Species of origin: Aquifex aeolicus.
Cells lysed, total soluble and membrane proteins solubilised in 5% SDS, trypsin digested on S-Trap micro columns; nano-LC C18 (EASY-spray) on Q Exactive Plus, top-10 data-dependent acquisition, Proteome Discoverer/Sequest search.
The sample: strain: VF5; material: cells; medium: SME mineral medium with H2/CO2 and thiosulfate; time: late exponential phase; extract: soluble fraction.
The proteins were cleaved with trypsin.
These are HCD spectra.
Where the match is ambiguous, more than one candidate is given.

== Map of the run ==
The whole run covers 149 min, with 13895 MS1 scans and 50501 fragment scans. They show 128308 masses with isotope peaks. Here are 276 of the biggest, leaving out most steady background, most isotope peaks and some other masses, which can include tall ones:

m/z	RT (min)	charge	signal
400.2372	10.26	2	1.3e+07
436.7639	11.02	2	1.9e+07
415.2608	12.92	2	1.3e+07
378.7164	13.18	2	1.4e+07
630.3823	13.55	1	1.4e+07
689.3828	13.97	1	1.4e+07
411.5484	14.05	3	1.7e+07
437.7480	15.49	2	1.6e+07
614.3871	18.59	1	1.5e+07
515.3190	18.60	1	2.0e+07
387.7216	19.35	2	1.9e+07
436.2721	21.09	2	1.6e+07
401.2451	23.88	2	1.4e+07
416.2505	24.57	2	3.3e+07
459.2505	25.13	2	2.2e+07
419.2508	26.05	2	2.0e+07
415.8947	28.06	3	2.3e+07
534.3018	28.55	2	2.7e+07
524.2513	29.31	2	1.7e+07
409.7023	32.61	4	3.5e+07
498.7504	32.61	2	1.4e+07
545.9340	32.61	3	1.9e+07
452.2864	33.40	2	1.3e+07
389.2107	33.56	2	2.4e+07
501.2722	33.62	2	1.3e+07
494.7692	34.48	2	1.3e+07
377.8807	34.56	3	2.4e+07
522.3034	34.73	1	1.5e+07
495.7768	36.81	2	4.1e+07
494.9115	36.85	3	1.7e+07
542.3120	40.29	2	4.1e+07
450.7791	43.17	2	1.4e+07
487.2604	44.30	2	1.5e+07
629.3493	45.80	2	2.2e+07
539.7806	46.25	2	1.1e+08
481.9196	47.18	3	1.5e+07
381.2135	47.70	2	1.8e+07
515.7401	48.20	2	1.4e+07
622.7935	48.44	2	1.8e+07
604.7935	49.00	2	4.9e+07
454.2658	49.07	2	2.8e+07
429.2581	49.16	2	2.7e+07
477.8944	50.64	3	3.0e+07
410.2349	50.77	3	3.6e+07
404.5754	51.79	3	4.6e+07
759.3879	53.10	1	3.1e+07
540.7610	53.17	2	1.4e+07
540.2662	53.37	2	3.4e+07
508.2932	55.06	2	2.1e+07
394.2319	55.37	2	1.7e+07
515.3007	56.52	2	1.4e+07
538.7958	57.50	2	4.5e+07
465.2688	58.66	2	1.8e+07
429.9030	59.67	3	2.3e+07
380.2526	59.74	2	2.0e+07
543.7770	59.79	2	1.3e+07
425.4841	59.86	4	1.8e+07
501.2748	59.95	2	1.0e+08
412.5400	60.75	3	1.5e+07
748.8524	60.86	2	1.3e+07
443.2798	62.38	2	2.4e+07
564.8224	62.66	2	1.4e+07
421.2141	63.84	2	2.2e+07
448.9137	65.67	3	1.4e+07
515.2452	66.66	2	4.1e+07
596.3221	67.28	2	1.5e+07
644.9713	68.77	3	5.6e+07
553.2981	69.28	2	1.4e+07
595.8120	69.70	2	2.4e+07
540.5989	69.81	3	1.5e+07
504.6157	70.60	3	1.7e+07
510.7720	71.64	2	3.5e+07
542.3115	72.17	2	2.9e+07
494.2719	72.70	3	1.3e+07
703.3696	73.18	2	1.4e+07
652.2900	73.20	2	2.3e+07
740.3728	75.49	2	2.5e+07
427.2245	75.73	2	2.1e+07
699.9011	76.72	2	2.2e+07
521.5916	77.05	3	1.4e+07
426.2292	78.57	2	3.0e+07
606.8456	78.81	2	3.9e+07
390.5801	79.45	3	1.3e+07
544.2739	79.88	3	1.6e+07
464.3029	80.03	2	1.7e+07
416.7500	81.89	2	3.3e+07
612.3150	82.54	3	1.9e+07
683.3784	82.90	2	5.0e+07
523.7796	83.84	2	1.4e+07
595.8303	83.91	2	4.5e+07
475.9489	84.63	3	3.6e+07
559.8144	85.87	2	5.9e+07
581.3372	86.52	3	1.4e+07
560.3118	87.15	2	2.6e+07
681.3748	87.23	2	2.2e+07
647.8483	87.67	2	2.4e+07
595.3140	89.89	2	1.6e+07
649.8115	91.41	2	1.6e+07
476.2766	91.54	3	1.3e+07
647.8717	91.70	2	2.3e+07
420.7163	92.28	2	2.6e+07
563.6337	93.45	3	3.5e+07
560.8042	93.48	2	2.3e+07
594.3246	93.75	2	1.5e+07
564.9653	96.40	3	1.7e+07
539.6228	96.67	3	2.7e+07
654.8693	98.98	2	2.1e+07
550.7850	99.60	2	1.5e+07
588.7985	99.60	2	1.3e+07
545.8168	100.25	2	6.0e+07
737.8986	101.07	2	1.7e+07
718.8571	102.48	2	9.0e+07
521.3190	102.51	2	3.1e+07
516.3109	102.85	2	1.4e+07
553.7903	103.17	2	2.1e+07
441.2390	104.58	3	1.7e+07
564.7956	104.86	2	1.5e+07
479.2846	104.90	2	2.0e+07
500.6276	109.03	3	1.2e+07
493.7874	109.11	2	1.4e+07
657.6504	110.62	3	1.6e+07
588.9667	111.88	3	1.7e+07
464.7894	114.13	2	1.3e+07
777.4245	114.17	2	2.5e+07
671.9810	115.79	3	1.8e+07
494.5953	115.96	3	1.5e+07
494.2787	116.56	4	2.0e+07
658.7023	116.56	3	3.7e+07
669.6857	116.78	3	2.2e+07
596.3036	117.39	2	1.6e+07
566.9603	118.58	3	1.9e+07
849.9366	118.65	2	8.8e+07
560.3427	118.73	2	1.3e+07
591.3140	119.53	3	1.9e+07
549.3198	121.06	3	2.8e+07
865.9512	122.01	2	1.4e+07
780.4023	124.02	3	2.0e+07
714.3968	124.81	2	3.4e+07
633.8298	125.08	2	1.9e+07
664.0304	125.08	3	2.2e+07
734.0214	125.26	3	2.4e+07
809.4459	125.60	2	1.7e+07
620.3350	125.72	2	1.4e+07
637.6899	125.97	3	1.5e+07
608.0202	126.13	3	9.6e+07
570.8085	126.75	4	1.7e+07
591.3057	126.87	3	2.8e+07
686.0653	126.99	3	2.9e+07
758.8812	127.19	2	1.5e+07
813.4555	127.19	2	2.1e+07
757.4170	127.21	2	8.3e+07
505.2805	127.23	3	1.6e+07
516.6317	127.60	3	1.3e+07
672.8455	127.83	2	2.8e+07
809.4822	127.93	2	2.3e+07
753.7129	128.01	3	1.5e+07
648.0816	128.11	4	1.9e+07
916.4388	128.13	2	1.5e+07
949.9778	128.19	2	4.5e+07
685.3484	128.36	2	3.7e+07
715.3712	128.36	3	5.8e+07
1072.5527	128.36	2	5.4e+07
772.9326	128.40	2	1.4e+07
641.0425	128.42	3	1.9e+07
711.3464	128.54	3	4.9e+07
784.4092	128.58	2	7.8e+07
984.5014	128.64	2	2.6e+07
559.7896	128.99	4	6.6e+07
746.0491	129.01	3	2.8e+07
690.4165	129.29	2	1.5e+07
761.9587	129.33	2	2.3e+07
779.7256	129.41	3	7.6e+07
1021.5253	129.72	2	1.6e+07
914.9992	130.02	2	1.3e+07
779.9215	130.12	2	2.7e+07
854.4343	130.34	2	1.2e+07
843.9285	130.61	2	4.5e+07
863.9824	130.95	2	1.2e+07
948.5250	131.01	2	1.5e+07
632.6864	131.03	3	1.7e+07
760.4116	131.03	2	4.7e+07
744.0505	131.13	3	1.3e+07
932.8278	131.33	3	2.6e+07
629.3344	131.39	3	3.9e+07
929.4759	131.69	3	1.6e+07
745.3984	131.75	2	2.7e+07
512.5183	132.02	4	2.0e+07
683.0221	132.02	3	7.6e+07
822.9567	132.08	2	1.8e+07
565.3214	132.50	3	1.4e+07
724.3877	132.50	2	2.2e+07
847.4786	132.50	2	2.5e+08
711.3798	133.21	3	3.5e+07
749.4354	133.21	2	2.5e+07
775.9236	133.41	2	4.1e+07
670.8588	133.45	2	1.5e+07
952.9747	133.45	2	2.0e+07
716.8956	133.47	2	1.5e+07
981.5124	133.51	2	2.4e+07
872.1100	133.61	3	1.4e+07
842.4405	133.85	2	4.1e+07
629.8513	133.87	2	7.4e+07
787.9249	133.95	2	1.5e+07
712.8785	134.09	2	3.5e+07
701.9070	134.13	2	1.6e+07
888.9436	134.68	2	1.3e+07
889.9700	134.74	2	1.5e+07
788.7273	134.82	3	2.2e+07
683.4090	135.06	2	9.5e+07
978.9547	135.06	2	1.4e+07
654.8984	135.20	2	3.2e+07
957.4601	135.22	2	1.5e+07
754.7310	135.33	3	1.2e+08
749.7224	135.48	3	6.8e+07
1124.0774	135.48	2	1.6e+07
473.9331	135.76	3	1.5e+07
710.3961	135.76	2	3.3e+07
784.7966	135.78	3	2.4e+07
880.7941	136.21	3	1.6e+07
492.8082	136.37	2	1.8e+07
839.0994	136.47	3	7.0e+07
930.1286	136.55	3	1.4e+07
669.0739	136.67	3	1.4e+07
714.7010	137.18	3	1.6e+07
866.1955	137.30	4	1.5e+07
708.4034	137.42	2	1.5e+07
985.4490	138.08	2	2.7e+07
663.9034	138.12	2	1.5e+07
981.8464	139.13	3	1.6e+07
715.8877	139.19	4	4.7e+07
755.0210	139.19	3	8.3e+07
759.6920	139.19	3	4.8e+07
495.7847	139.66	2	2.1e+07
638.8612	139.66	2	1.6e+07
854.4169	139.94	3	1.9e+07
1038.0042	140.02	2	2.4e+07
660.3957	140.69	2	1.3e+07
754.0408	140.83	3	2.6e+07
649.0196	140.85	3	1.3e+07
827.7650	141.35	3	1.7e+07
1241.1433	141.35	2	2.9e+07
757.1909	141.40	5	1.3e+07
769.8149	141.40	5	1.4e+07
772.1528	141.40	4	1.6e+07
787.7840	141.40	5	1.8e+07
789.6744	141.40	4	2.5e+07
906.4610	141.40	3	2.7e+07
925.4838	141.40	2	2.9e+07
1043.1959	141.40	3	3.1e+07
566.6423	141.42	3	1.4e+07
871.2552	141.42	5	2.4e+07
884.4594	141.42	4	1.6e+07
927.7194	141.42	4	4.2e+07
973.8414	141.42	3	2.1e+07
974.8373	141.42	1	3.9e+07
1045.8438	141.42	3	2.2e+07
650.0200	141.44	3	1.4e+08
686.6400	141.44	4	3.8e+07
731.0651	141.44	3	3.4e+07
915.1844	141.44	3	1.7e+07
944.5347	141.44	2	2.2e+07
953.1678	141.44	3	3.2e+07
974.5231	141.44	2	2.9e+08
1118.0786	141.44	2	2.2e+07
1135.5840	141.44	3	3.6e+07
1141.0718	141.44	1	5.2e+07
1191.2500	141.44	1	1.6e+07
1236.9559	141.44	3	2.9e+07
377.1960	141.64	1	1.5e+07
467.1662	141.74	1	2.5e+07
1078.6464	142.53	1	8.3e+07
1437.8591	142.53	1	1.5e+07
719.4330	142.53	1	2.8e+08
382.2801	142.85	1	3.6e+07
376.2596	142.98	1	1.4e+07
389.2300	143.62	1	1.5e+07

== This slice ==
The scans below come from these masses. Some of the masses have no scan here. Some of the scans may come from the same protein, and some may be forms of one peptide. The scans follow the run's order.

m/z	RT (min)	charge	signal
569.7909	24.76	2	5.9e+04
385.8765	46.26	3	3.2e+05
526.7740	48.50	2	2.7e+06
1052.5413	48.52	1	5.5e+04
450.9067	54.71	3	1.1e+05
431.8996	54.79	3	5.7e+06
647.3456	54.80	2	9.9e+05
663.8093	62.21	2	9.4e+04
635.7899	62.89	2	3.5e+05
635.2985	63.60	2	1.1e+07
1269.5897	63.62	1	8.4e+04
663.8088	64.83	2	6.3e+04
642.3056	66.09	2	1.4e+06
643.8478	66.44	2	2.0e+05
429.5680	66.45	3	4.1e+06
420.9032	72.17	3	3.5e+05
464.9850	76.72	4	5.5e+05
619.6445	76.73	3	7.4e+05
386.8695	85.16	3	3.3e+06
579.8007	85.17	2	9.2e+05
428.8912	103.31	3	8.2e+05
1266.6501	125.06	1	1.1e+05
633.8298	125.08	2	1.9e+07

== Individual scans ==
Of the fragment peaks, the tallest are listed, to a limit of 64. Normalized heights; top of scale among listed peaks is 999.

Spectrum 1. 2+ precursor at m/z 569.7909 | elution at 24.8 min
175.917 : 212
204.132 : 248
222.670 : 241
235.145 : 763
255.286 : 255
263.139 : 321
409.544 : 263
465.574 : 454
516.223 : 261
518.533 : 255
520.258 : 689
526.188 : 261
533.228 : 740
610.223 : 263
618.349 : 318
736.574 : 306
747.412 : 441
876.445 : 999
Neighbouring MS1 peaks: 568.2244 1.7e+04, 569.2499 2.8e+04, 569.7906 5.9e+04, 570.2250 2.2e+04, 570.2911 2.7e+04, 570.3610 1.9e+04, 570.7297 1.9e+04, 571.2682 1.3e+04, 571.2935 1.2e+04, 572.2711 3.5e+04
Annotated peaks: 235.15: a2; 263.14: b2; 520.26: y8++; 618.35: y5; 747.41: y6; 876.45: y7
ID: VYEESIKDR
Conf.: near certain, 99%
Source protein: Propionate--CoA ligase (acs, O67872)

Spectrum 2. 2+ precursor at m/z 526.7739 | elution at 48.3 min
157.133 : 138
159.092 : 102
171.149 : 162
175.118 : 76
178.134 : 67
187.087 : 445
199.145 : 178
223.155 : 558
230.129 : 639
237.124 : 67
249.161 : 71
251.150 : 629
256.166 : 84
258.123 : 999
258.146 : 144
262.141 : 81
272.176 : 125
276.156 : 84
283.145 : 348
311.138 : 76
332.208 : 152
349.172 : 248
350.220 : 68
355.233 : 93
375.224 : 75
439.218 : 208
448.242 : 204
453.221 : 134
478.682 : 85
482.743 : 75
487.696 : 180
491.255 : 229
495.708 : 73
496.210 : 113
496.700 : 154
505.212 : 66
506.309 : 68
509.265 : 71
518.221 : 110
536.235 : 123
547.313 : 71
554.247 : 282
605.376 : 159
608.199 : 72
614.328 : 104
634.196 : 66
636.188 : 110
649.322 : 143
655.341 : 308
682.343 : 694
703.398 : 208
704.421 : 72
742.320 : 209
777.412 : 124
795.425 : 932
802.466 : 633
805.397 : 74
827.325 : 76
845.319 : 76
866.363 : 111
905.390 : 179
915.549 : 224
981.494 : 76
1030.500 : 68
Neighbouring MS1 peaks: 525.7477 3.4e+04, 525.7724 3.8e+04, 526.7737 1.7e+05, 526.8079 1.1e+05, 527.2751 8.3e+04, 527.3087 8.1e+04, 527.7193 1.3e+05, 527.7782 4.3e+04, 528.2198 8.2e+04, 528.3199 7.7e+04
Annotated peaks: 159.09: W immonium; 230.13: a2; 258.12: b2; 258.15: y2-H2O; 276.16: y2; 439.22: y3; 482.74: y7-NH3++; 491.26: y7++; 536.24: y4-H2O; 554.25: y4; 614.33: b5; 682.34: y5; 777.41: y6-H2O; 795.43: y6; 981.49: y7
ID: AWIKDYEK
Conf.: near certain, 99%
Source protein: Propionate--CoA ligase (acs, O67872)
Probable co-eluting peptide: HLVGVVVSDK [z=2] - 251.15: b2; 262.14: y2; 349.17: y3; 350.22: b3; 448.24: y4; 506.31: b5; 605.38: b6; 703.40: y7; 802.47: y8; 915.55: y9

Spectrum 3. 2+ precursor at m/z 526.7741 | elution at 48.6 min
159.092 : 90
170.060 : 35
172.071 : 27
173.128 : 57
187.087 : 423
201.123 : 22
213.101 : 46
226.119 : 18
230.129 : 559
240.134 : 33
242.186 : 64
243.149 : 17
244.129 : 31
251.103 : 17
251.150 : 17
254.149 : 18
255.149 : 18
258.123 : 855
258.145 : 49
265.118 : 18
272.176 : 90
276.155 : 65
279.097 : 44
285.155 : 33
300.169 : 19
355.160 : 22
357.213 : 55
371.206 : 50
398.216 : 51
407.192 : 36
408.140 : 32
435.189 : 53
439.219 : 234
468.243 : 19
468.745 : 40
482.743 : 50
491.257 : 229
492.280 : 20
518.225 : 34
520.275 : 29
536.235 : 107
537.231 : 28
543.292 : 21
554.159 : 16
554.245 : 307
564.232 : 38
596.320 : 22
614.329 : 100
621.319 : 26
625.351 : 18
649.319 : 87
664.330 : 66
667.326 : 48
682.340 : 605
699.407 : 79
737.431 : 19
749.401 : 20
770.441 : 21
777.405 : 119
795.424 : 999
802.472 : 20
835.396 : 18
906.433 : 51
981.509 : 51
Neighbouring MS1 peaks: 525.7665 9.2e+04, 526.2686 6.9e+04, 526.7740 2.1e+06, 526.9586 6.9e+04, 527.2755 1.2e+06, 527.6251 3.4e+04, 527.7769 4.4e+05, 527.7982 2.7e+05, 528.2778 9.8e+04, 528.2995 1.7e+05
Same precursor as scan 2 and at about the same time. Shared peaks include scan 2's b5, y2, y3, y4, y5, y6, y7 and y7++.
Annotated peaks: 159.09: W immonium; 230.13: a2; 242.19: internal IK; 244.13: internal KD; 251.10: internal DY-CO; 258.12: b2; 258.15: y2-H2O; 272.18: internal WI-CO; 276.16: y2; 279.10: internal DY; 300.17: internal WI; 357.21: internal IKD; 371.21: b3; 398.22: y6++; 407.19: internal KDY; 408.14: internal DYE; 439.22: y3; 482.74: y7-NH3++; 491.26: y7++; 520.28: internal IKDY; 536.24: y4-H2O; 543.29: internal WIKD; 554.25: y4; 596.32: b5-H2O; 614.33: b5; 664.33: y5-H2O; 682.34: y5; 795.42: y6; 906.43: b7; 981.51: y7
ID: AWIKDYEK
Conf.: near certain, 99%
Source protein: Propionate--CoA ligase (acs, O67872)

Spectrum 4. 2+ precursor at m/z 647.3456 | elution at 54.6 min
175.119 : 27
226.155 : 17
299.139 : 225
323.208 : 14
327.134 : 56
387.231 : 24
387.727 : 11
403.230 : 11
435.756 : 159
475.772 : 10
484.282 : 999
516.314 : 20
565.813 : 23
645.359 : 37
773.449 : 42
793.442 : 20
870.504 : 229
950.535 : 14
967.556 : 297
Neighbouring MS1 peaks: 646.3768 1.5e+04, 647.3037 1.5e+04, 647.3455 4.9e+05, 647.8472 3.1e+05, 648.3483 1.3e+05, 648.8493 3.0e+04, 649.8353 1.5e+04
Annotated peaks: 175.12: y1; 226.16: internal PK; 299.14: a2; 323.21: internal PPK; 327.13: b2; 387.23: y6++; 403.23: y3; 435.76: y7++; 475.77: y8-NH3++; 484.28: y8++; 516.31: y4; 565.81: y9++; 645.36: y5; 773.45: y6; 870.50: y7; 950.54: y8-NH3; 967.56: y8
ID: YYPPKEIVER
Conf.: near certain, 99%
Source protein: Propionate--CoA ligase (acs, O67872)

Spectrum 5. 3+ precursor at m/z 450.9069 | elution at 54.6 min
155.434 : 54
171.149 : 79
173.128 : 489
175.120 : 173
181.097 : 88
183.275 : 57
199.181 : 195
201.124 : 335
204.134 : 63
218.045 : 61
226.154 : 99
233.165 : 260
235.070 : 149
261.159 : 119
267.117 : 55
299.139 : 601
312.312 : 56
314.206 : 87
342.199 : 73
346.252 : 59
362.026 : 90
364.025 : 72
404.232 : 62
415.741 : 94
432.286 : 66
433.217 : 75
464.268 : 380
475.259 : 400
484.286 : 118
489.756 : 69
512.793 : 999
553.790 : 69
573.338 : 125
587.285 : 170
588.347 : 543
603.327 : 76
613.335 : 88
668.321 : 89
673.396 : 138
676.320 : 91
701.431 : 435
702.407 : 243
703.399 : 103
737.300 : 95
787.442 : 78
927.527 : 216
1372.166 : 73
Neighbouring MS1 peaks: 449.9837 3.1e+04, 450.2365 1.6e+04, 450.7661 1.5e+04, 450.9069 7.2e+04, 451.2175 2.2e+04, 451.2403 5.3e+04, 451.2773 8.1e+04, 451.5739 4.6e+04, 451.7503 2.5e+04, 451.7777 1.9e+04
Relative to scan 4, this peptide measures about 57.02 Da heavier. Recurring here: that scan's y1. Shifted by that mass, divided by the ion's charge: scan 4's y4 to 573.34, y6++ to 415.74, y7 to 927.53, y7++ to 464.27, y8++ to 512.79.
Annotated peaks: 175.12: y1; 181.10: y2++; 299.14: a2; 342.20: y8+++; 415.74: y6++; 464.27: y7++; 512.79: y8++; 573.34: y4; 927.53: y7
ID: YYPPKEIVE[+57.0215]R
Conf.: likely, 80%
Source protein: Propionate--CoA ligase (acs, O67872), if the peptide is right

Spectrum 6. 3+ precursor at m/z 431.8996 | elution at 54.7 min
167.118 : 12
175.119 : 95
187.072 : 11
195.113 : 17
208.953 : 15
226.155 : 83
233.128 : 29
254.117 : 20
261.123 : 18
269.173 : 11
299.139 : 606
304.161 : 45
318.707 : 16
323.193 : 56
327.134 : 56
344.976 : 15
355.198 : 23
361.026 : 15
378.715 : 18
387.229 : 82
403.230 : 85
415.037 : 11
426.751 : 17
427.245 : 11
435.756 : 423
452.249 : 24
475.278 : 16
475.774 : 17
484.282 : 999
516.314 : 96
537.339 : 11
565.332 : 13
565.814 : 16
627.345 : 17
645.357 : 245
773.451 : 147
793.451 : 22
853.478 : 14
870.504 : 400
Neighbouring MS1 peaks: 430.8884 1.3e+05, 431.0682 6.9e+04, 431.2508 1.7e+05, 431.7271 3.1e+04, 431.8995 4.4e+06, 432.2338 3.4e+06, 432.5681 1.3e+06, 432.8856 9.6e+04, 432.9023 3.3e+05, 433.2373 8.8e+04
Same neutral mass as scan 4, in a different charge state and at about the same time. Recurring here: that scan's y4, y5, y6, y6++, y7, y7++, y8++ and y9++.
Annotated peaks: 167.12: internal PP-CO; 175.12: y1; 195.11: internal PP; 226.16: internal PK; 233.13: internal YP-CO; 261.12: internal YP; 299.14: a2; 304.16: y2; 323.19: y8+++; 327.13: b2; 355.20: internal PKE; 378.72: y6-NH3++; 387.23: y6++; 403.23: y3; 426.75: y7-H2O++; 427.25: y7-NH3++; 435.76: y7++; 452.25: internal PPKE; 475.28: y8-H2O++; 475.77: y8-NH3++; 484.28: y8++; 516.31: y4; 565.33: internal PPKEI; 565.81: y9++; 627.35: y5-H2O; 645.36: y5; 773.45: y6; 853.48: y7-NH3; 870.50: y7
ID: YYPPKEIVER
Conf.: near certain, 99%
Source protein: Propionate--CoA ligase (acs, O67872)

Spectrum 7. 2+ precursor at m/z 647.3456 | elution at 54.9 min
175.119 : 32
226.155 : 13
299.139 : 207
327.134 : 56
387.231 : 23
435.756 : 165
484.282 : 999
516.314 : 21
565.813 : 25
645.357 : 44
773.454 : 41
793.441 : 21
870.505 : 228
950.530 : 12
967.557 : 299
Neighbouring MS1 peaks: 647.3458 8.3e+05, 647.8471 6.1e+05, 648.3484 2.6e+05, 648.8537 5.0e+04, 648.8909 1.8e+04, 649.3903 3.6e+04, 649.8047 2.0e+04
The same precursor as scan 4 and at about the same time. The peaks in common include scan 4's y5, y6, y6++, y7, y7++, y8, y8++ and y9++.
Annotated peaks: 175.12: y1; 226.16: internal PK; 299.14: a2; 327.13: b2; 387.23: y6++; 435.76: y7++; 484.28: y8++; 516.31: y4; 565.81: y9++; 645.36: y5; 773.45: y6; 870.51: y7; 950.53: y8-NH3; 967.56: y8
ID: YYPPKEIVER
Conf.: near certain, 99%
Source protein: Propionate--CoA ligase (acs, O67872)

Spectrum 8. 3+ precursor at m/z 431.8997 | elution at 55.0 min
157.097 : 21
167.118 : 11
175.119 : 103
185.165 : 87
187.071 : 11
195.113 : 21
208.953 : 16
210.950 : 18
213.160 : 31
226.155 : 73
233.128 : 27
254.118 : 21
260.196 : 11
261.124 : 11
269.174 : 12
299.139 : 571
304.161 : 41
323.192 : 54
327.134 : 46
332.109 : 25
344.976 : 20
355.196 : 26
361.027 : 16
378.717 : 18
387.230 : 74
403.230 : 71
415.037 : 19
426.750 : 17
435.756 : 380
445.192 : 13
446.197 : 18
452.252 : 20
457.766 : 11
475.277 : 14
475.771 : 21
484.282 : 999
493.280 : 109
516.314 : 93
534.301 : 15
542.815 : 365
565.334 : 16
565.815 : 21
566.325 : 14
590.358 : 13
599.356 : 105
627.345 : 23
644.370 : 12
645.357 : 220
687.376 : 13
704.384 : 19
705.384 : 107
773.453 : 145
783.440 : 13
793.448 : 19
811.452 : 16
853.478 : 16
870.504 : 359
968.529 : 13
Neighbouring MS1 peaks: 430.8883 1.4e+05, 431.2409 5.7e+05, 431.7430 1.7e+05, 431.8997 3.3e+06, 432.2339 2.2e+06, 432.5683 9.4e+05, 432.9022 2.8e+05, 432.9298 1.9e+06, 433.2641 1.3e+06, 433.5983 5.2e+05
Same precursor as scan 6 and at about the same time. Shared peaks include scan 6's y5, y6, y6++, y7, y7++, y8++, y8+++ and y9++.
Annotated peaks: 167.12: internal PP-CO; 175.12: y1; 185.17: internal IV-CO; 195.11: internal PP; 213.16: internal IV; 226.16: internal PK; 233.13: internal YP-CO; 261.12: internal YP; 299.14: a2; 304.16: y2; 323.19: y8+++; 327.13: b2; 355.20: internal PKE; 378.72: y6-NH3++; 387.23: y6++; 403.23: y3; 426.75: y7-H2O++; 435.76: y7++; 452.25: internal PPKE; 475.28: y8-H2O++; 475.77: y8-NH3++; 484.28: y8++; 516.31: y4; 565.33: internal PPKEI; 565.82: y9++; 627.35: y5-H2O; 645.36: y5; 773.45: y6; 853.48: y7-NH3; 870.50: y7
ID: YYPPKEIVER
Conf.: near certain, 99%
Source protein: Propionate--CoA ligase (acs, O67872)

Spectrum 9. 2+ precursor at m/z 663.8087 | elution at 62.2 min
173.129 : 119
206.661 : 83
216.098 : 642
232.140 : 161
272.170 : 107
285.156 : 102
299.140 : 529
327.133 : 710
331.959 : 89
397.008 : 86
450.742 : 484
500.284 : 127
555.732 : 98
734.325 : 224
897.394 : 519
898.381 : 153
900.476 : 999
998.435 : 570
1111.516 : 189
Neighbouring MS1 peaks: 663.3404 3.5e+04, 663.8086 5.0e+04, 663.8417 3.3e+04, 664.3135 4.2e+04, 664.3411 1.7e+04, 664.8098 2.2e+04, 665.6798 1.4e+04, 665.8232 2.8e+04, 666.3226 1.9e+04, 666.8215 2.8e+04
Annotated peaks: -
ID: no peptide assigned

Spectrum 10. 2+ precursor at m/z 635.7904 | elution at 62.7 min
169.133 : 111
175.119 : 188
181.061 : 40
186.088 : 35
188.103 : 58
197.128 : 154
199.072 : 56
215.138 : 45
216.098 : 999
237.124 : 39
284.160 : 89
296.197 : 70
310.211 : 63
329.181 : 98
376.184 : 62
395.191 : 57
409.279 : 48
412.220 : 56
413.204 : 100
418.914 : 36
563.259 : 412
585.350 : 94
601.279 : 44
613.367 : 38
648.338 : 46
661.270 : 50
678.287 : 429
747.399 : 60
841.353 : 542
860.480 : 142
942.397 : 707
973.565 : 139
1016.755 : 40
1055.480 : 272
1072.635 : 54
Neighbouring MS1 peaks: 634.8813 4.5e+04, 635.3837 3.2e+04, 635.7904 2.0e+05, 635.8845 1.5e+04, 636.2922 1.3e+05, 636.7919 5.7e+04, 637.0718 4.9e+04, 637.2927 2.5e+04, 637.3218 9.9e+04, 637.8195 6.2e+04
Annotated peaks: 175.12: y1; 188.10: a2; 197.13: internal IT-H2O; 199.07: b2-NH3; 215.14: internal IT; 216.10: b2; 329.18: b3; 412.22: b4-H2O; 413.20: b4-NH3; 563.26: y4; 678.29: y5; 841.35: y6; 942.40: y7; 1055.48: y8
ID: TNITYN[+0.9840]C[+57.0215]LDR
Conf.: near certain, 99%
Source protein: Propionate--CoA ligase (acs, O67872)

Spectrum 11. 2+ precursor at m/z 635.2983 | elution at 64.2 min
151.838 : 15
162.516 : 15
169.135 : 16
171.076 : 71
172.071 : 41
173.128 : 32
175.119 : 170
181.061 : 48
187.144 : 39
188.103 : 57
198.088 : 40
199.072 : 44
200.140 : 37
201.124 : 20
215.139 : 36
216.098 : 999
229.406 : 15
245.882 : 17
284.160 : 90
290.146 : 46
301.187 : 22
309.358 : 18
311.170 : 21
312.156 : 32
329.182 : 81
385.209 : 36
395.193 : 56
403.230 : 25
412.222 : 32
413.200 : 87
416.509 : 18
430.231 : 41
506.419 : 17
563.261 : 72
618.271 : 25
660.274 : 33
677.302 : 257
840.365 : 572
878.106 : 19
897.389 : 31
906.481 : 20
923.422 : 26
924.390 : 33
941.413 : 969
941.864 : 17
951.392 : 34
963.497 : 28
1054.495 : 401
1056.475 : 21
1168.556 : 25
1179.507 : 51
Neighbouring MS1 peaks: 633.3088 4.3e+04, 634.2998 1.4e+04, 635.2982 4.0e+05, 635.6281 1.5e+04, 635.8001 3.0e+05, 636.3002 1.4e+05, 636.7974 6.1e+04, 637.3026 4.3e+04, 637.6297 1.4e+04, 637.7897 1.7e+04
Compared with scan 10, this peptide measures about 0.98 Da lighter. Recurring here: scan 10's b2, b3, y1 and y4. Shifted by that mass: that scan's y5 to 677.30, y6 to 840.37, y7 to 941.41, y8 to 1054.50.
Annotated peaks: 175.12: y1; 187.14: internal IT-CO; 188.10: a2; 198.09: b2-H2O; 199.07: b2-NH3; 215.14: internal IT; 216.10: b2; 290.15: y2; 301.19: a3; 311.17: b3-H2O; 312.16: b3-NH3; 329.18: b3; 403.23: y3; 412.22: b4-H2O; 413.20: b4-NH3; 430.23: b4; 563.26: y4; 660.27: y5-NH3; 677.30: y5; 840.37: y6; 924.39: y7-NH3; 941.41: y7; 1054.50: y8
ID: TNITYNC[+57.0215]LDR
Conf.: near certain, 99%
Source protein: Propionate--CoA ligase (acs, O67872)

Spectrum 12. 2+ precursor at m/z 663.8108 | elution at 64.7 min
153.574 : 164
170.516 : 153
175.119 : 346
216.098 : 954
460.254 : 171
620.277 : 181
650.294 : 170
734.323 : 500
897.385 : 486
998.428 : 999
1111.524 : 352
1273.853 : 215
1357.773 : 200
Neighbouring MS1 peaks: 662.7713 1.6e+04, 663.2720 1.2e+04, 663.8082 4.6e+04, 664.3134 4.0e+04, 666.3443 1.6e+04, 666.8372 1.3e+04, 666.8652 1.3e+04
Against scan 11, this peptide measures about 57.02 Da heavier. Recurring here: that scan's b2 and y1. Shifted by that mass: that scan's y3 to 460.25, y4 to 620.28, y5 to 734.32, y6 to 897.39, y7 to 998.43.
Annotated peaks: 175.12: y1; 216.10: b2; 460.25: y3; 620.28: y4; 734.32: y5; 897.39: y6; 998.43: y7; 1111.52: y8
ID: TNITYNC[+57.0215]LD[+57.0215]R
Conf.: likely, 75%
Source protein: Propionate--CoA ligase (acs, O67872), if the peptide is right

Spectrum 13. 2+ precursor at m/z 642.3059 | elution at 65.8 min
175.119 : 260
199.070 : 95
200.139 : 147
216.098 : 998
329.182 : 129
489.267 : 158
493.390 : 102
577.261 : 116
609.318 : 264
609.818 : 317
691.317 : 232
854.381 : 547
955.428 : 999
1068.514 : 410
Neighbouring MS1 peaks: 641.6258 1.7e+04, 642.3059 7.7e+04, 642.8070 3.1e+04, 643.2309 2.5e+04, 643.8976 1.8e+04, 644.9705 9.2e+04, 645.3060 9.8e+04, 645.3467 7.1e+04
Annotated peaks: -
ID: not identified

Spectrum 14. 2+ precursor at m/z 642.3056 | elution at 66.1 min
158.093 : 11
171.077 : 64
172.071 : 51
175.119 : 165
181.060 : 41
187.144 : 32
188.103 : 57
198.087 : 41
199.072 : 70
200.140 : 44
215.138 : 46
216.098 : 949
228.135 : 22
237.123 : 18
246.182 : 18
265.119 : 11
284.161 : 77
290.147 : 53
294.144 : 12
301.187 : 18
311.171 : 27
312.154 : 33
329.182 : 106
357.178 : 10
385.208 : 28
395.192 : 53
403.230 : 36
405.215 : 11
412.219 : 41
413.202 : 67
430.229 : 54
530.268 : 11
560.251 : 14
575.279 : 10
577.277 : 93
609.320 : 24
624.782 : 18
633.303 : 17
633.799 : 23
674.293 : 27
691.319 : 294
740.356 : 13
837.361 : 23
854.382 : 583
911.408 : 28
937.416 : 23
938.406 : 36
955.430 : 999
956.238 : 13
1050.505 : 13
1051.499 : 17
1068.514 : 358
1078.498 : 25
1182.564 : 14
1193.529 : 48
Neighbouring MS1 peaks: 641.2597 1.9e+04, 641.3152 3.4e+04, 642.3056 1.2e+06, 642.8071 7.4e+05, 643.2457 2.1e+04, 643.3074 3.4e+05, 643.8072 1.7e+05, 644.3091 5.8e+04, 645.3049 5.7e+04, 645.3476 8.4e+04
Relative to scan 11, the neutral mass is about 14.01 Da heavier. Recurring here: that scan's b2, b3, b4, y1, y2 and y3. Moved by the same mass: scan 11's y4 to 577.28, y5 to 691.32, y6 to 854.38, y7 to 955.43, y8 to 1068.51.
Annotated peaks: 158.09: y1-NH3; 175.12: y1; 187.14: internal IT-CO; 188.10: a2; 198.09: b2-H2O; 199.07: b2-NH3; 200.14: internal NI-CO; 215.14: internal IT; 216.10: b2; 228.14: internal NI; 237.12: internal TY-CO; 265.12: internal TY; 290.15: y2; 301.19: a3; 311.17: b3-H2O; 312.15: b3-NH3; 329.18: b3; 403.23: y3; 412.22: b4-H2O; 413.20: b4-NH3; 430.23: b4; 560.25: y4-NH3; 575.28: b5-H2O; 577.28: y4; 633.30: precursor-H2O++; 633.80: precursor-NH3++; 674.29: y5-NH3; 691.32: y5; 837.36: y6-NH3; 854.38: y6; 937.42: y7-H2O; 938.41: y7-NH3; 955.43: y7; 1050.51: y8-H2O; 1068.51: y8; 1182.56: y9
ID: TNITYNC[+71.0371]LDR
Conf.: very likely, 90%
Source protein: Propionate--CoA ligase (acs, O67872)

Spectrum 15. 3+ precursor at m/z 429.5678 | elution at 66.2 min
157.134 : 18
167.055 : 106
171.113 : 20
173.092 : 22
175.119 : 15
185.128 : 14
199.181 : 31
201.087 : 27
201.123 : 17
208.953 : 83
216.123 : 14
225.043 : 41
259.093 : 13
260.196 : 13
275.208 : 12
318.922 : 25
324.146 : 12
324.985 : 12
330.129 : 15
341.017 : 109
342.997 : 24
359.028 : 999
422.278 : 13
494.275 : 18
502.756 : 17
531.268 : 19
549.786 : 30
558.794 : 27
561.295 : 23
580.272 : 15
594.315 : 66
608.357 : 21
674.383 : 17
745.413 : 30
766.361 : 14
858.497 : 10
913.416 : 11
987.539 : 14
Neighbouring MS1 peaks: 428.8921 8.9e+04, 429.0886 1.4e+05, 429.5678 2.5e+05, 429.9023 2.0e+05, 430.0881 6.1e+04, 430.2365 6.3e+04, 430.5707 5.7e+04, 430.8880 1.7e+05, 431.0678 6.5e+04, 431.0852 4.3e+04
Annotated peaks: 171.11: b2; 275.21: y2; 422.28: y3; 494.28: y7++; 549.79: y8-H2O++; 558.79: y8++; 594.32: y9++; 608.36: y4; 745.41: y5; 858.50: y6; 987.54: y7
ID: VAEELHWFKK
Conf.: very likely, 90%
Source protein: Propionate--CoA ligase (acs, O67872)

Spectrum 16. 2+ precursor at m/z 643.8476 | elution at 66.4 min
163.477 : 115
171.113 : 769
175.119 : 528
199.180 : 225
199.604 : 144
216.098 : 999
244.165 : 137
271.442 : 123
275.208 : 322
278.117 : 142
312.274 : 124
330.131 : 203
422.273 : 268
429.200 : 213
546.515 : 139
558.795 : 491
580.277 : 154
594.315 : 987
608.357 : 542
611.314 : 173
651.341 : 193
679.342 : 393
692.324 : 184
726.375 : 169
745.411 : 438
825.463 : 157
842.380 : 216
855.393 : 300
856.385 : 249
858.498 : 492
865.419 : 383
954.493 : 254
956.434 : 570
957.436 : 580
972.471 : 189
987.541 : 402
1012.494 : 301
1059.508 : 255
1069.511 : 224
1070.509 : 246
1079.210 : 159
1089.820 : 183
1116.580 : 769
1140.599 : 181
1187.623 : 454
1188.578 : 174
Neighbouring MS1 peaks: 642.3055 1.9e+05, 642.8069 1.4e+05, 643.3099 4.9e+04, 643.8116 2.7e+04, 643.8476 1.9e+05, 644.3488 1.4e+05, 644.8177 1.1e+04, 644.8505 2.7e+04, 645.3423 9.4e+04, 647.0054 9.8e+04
The same neutral mass as scan 15, at another charge and at about the same time. Recurring here: that scan's y2, y3, y4, y5, y6, y7, y8++ and y9++.
Annotated peaks: 171.11: b2; 275.21: y2; 330.13: internal AEE; 422.27: y3; 429.20: b4; 558.80: y8++; 594.32: y9++; 608.36: y4; 651.34: a6; 679.34: b6; 745.41: y5; 858.50: y6; 865.42: b7; 987.54: y7; 1012.49: b8; 1116.58: y8; 1187.62: y9
ID: VAEELHWFKK
Conf.: near certain, 99%
Source protein: Propionate--CoA ligase (acs, O67872)

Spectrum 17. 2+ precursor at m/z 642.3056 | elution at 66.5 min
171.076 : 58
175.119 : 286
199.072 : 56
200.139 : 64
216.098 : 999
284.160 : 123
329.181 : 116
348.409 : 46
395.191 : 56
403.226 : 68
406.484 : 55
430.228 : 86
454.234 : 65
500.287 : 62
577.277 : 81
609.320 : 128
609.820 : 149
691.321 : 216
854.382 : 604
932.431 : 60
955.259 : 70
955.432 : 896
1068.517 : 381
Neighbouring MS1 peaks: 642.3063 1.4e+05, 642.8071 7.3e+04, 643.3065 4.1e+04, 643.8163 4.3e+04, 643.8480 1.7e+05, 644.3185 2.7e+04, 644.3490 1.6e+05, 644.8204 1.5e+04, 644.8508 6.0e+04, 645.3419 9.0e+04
Same precursor as scan 14 and at about the same time. Recurring here: scan 14's b4, y1, y3, y4, y5, y6, y7 and y8.
Annotated peaks: 175.12: y1; 199.07: b2-NH3; 216.10: b2; 329.18: b3; 403.23: y3; 430.23: b4; 577.28: y4; 691.32: y5; 854.38: y6; 955.43: y7; 1068.52: y8
ID: TNITYNC[+71.0371]LDR
Conf.: very likely, 90%
Source protein: Propionate--CoA ligase (acs, O67872)

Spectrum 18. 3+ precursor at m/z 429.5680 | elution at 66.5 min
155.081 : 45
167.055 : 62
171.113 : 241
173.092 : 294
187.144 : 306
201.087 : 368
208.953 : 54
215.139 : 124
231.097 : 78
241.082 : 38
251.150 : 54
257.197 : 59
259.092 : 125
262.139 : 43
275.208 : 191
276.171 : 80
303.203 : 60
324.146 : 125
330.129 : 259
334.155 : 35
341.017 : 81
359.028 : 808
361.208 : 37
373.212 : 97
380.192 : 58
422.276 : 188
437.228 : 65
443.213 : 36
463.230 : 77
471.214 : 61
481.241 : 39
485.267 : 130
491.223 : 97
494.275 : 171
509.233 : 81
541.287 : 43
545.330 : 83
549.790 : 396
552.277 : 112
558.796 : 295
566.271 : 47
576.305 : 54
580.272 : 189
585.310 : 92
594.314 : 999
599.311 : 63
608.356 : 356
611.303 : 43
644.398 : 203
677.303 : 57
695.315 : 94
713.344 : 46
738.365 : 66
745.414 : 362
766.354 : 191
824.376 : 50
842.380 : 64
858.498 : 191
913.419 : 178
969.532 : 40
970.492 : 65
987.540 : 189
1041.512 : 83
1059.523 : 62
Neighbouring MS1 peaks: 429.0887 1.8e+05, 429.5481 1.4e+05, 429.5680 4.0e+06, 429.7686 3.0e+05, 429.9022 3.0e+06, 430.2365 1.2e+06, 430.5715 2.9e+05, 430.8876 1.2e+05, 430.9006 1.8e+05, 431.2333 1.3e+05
Same precursor as scan 15 and at about the same time. Recurring here: scan 15's y3, y4, y5, y6, y7, y7++, y8++ and y9++.
Annotated peaks: 171.11: b2; 173.09: internal AE-CO; 201.09: internal AE; 231.10: internal EE-CO; 241.08: internal EE-H2O; 251.15: internal LH; 257.20: y2-H2O; 259.09: internal EE; 275.21: y2; 276.17: internal FK; 324.15: internal HW; 330.13: internal AEE; 334.16: internal WF; 373.21: y5++; 380.19: internal ELH; 422.28: y3; 437.23: internal LHW; 443.21: internal AEEL; 471.21: internal HWF; 485.27: y7-H2O++; 494.28: y7++; 509.23: internal EELH; 549.79: y8-H2O++; 558.80: y8++; 566.27: internal ELHW; 585.31: y9-H2O++; 594.31: y9++; 599.31: internal HWFK; 608.36: y4; 745.41: y5; 858.50: y6; 969.53: y7-H2O; 987.54: y7
ID: VAEELHWFKK
Conf.: near certain, 99%
Source protein: Propionate--CoA ligase (acs, O67872)

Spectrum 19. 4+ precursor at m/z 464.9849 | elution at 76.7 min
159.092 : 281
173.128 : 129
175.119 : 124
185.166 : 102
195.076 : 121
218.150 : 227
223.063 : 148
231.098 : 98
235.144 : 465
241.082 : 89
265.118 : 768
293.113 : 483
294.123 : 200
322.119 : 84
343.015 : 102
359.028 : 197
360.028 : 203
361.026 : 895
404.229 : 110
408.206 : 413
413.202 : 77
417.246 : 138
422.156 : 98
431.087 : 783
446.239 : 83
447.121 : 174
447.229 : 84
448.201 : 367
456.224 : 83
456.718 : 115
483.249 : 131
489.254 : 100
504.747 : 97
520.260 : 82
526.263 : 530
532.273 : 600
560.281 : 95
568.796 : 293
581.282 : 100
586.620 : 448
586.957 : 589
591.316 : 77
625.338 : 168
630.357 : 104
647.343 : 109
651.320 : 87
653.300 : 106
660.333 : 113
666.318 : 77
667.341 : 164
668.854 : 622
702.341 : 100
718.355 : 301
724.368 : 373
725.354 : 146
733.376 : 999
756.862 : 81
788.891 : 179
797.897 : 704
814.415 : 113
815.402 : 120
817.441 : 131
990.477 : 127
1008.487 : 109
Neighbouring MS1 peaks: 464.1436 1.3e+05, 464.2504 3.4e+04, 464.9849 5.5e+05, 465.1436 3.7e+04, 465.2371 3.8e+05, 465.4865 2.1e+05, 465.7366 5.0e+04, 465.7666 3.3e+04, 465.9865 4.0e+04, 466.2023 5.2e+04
Annotated peaks: 159.09: W immonium; 218.15: y2; 235.14: a2; 265.12: internal YE-CO; 293.11: internal YE; 404.23: y3; 422.16: internal YEE; 446.24: y11+++; 489.25: y12+++; 504.75: y8++; 560.28: y9-NH3++; 568.80: y9++; 586.62: y14+++; 586.96: y14+++ 13C; 625.34: y10++; 668.85: y11++; 724.37: y12-H2O++; 733.38: y12++; 788.89: y13-H2O++; 797.90: y13++; 990.48: y8-H2O; 1008.49: y8
ID: VYEESIKDREGFWAK
Conf.: near certain, 99%
Source protein: Propionate--CoA ligase (acs, O67872)
Probable co-eluting peptide: NPWDLER [z=2] - 175.12: y1; 417.25: y3; 532.27: y4; 718.36: y5; 815.40: y6

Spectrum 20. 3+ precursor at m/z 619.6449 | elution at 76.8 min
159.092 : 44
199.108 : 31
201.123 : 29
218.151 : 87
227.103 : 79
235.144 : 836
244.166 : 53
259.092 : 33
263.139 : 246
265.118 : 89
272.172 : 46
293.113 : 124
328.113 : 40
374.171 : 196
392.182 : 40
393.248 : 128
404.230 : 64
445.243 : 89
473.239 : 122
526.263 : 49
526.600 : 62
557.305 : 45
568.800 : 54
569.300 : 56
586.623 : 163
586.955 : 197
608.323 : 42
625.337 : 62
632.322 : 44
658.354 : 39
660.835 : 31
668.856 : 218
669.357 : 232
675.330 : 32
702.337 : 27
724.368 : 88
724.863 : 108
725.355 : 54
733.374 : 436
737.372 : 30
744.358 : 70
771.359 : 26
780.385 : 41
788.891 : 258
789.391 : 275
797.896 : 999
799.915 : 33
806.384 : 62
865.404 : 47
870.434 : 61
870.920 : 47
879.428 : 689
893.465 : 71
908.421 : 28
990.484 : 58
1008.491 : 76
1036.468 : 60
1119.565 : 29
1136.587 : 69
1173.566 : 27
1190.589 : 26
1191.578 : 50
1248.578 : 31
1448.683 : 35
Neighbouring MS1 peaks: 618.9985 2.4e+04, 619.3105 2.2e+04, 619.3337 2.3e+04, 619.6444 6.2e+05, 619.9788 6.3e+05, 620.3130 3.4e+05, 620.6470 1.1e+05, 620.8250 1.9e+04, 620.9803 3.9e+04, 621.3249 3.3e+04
Same neutral mass as scan 19, in a different charge state and at about the same time. The peaks in common include scan 19's y3, y8, y9++, y10++, y11++, y12++, y13++ and y14+++.
Annotated peaks: 159.09: W immonium; 201.12: y2-NH3; 218.15: y2; 235.14: a2; 259.09: internal EE; 263.14: b2; 265.12: internal YE-CO; 293.11: internal YE; 374.17: b3-H2O; 392.18: b3; 404.23: y3; 568.80: y9++; 569.30: y9++ 13C; 586.62: y14+++; 586.96: y14+++ 13C; 608.32: y5; 625.34: y10++; 668.86: y11++; 669.36: y11++ 13C; 724.37: y12-H2O++; 724.86: y12-NH3++; 733.37: y12++; 788.89: y13-H2O++; 789.39: y13-NH3++; 797.90: y13++; 870.92: y14-NH3++; 879.43: y14++; 893.47: y7; 990.48: y8-H2O; 1008.49: y8; 1119.57: y9-NH3; 1136.59: y9
ID: VYEESIKDREGFWAK
Conf.: near certain, 99%
Source protein: Propionate--CoA ligase (acs, O67872)

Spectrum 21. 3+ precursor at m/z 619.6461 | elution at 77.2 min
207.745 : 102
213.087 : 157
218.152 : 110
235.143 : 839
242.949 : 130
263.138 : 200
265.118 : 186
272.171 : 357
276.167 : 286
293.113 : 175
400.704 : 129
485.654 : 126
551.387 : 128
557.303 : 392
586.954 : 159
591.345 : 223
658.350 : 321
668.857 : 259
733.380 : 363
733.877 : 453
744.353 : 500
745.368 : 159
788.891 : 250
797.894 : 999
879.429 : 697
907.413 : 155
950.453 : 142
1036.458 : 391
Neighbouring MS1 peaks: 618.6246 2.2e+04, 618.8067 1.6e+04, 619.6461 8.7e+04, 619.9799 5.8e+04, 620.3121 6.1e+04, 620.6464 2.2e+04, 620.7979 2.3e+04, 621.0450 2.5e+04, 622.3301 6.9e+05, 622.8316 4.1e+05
Same precursor as scan 20 and at about the same time. Shared peaks include that scan's b2, y2, y11++, y12++, y13++ and y14++.
Annotated peaks: 218.15: y2; 235.14: a2; 263.14: b2; 265.12: internal YE-CO; 293.11: internal YE; 668.86: y11++; 733.38: y12++; 733.88: y12++ 13C; 788.89: y13-H2O++; 797.89: y13++; 879.43: y14++
ID: VYEESIKDREGFWAK
Conf.: very likely, 90%
Source protein: Propionate--CoA ligase (acs, O67872)
Probable co-eluting peptide: RLSEEEYEYTGVEPR [z=3] - 272.17: y2; 557.30: y5; 658.35: y6; 744.35: b6; 907.41: b7; 1036.46: b8

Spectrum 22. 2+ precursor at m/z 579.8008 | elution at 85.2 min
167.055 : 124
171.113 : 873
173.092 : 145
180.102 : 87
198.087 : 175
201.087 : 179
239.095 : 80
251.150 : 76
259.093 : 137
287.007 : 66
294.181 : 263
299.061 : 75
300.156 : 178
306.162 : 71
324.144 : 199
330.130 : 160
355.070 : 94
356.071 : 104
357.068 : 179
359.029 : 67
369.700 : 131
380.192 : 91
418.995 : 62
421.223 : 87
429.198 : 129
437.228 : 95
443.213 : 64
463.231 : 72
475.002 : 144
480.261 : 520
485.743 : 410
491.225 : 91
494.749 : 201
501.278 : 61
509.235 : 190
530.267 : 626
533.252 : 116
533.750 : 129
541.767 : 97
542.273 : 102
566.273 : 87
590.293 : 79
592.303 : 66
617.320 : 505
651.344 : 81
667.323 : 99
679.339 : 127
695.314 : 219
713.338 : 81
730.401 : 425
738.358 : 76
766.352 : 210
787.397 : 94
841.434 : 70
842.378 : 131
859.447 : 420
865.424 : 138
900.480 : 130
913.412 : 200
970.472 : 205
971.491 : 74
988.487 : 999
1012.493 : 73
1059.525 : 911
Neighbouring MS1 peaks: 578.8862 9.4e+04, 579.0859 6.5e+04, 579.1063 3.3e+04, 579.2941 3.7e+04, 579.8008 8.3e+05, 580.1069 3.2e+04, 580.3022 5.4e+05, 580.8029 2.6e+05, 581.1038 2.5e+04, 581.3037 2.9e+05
Against scan 16, the neutral mass is about 128.09 Da lighter. Shared peaks include scan 16's b2, b4, b6, b7 and b8. Moved by the same mass: that scan's y3 to 294.18 (y2 here), y4 to 480.26 (y3 here), y5 to 617.32 (y4 here), y6 to 730.40 (y5 here), y7 to 859.45 (y6 here).
Annotated peaks: 171.11: b2; 173.09: internal AE-CO; 201.09: internal AE; 251.15: internal LH; 259.09: internal EE; 294.18: y2; 300.16: b3; 324.14: internal HW; 330.13: internal AEE; 380.19: internal ELH; 421.22: y6-H2O++; 429.20: b4; 437.23: internal LHW; 443.21: internal AEEL; 463.23: y3-NH3; 480.26: y3; 485.74: y7-H2O++; 494.75: y7++; 509.24: internal EELH; 530.27: y8++; 566.27: internal ELHW; 617.32: y4; 651.34: a6; 679.34: b6; 730.40: y5; 841.43: y6-H2O; 859.45: y6; 865.42: b7; 970.47: y7-H2O; 988.49: y7; 1012.49: b8; 1059.53: y8
ID: VAEELHWFK
Conf.: near certain, 99%
Source protein: Propionate--CoA ligase (acs, O67872)

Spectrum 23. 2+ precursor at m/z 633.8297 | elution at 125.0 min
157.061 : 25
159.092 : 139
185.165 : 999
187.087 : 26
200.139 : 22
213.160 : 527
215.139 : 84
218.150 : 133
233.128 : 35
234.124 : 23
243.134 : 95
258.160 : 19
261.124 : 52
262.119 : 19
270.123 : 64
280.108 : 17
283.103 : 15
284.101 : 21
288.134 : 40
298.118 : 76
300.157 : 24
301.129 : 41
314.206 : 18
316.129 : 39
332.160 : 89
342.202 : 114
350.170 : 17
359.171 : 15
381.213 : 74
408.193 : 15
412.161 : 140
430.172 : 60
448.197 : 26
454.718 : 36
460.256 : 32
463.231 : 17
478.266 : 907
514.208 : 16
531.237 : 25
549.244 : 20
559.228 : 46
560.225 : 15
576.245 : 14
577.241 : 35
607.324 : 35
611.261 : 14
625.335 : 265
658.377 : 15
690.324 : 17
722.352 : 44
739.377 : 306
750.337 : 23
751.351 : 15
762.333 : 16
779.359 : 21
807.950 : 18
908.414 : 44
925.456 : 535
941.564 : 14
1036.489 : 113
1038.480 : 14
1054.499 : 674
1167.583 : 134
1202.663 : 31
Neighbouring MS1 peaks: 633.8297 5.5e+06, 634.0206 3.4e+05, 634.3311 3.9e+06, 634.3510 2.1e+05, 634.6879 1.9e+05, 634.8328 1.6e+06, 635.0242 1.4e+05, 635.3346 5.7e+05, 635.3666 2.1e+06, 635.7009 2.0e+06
Annotated peaks: 159.09: W immonium; 185.17: a2; 200.14: y2-H2O; 213.16: b2; 215.14: internal LE-CO; 218.15: y2; 233.13: internal PY-CO; 234.12: internal NF-CO; 243.13: internal LE; 261.12: internal PY; 262.12: internal NF; 288.13: internal EW-CO; 298.12: internal EW-H2O; 301.13: internal WN; 314.21: a3; 316.13: internal EW; 332.16: internal PYA; 342.20: b3; 359.17: internal NFP; 381.21: y3; 408.19: internal FPY; 412.16: internal EWN-H2O; 430.17: internal EWN; 448.20: internal WNF; 454.72: y7-NH3++; 460.26: y4-H2O; 463.23: y7++; 478.27: y4; 577.24: internal EWNF; 625.34: y5; 722.35: y6-NH3; 739.38: y6; 925.46: y7; 1036.49: y8-H2O; 1054.50: y8; 1167.58: y9
ID: VLEWNFPYAK
Conf.: near certain, 99%
Source protein: Propionate--CoA ligase (acs, O67872)

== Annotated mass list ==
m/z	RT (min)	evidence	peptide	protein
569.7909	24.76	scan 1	VYEESIKDR	acs
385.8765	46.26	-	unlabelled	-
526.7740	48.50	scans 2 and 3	AWIKDYEK	acs
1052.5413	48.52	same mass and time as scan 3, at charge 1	AWIKDYEK	acs
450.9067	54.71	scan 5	YYPPKEIVE[+57.0215]R (uncertain)	acs, if the peptide is right
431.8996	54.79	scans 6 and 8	YYPPKEIVER	acs
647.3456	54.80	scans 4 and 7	YYPPKEIVER	acs
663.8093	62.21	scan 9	unlabelled	-
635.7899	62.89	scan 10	TNITYN[+0.9840]C[+57.0215]LDR	acs
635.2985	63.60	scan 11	TNITYNC[+57.0215]LDR	acs
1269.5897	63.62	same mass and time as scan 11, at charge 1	TNITYNC[+57.0215]LDR	acs
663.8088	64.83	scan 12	TNITYNC[+57.0215]LD[+57.0215]R (uncertain)	acs, if the peptide is right
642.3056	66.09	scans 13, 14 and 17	TNITYNC[+71.0371]LDR	acs
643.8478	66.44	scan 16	VAEELHWFKK	acs
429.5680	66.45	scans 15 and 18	VAEELHWFKK	acs
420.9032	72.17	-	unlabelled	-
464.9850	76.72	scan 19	VYEESIKDREGFWAK	acs
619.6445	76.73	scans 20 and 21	VYEESIKDREGFWAK	acs
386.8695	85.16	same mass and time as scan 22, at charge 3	VAEELHWFK	acs
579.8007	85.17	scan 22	VAEELHWFK	acs
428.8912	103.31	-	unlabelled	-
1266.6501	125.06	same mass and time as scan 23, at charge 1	VLEWNFPYAK	acs
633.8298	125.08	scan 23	VLEWNFPYAK	acs

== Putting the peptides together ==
- Scans 1, 2, 3, 4, 6, 7, 8, 10, 11, 14, 15, 16, 17, 18, 19, 20, 21, 22 and 23: 8 peptides of Propionate--CoA ligase (acs, O67872). These scans cover residues 16-58, 62-71 and 78-87 of its 510 residues. Scans 5 and 12 may belong here too.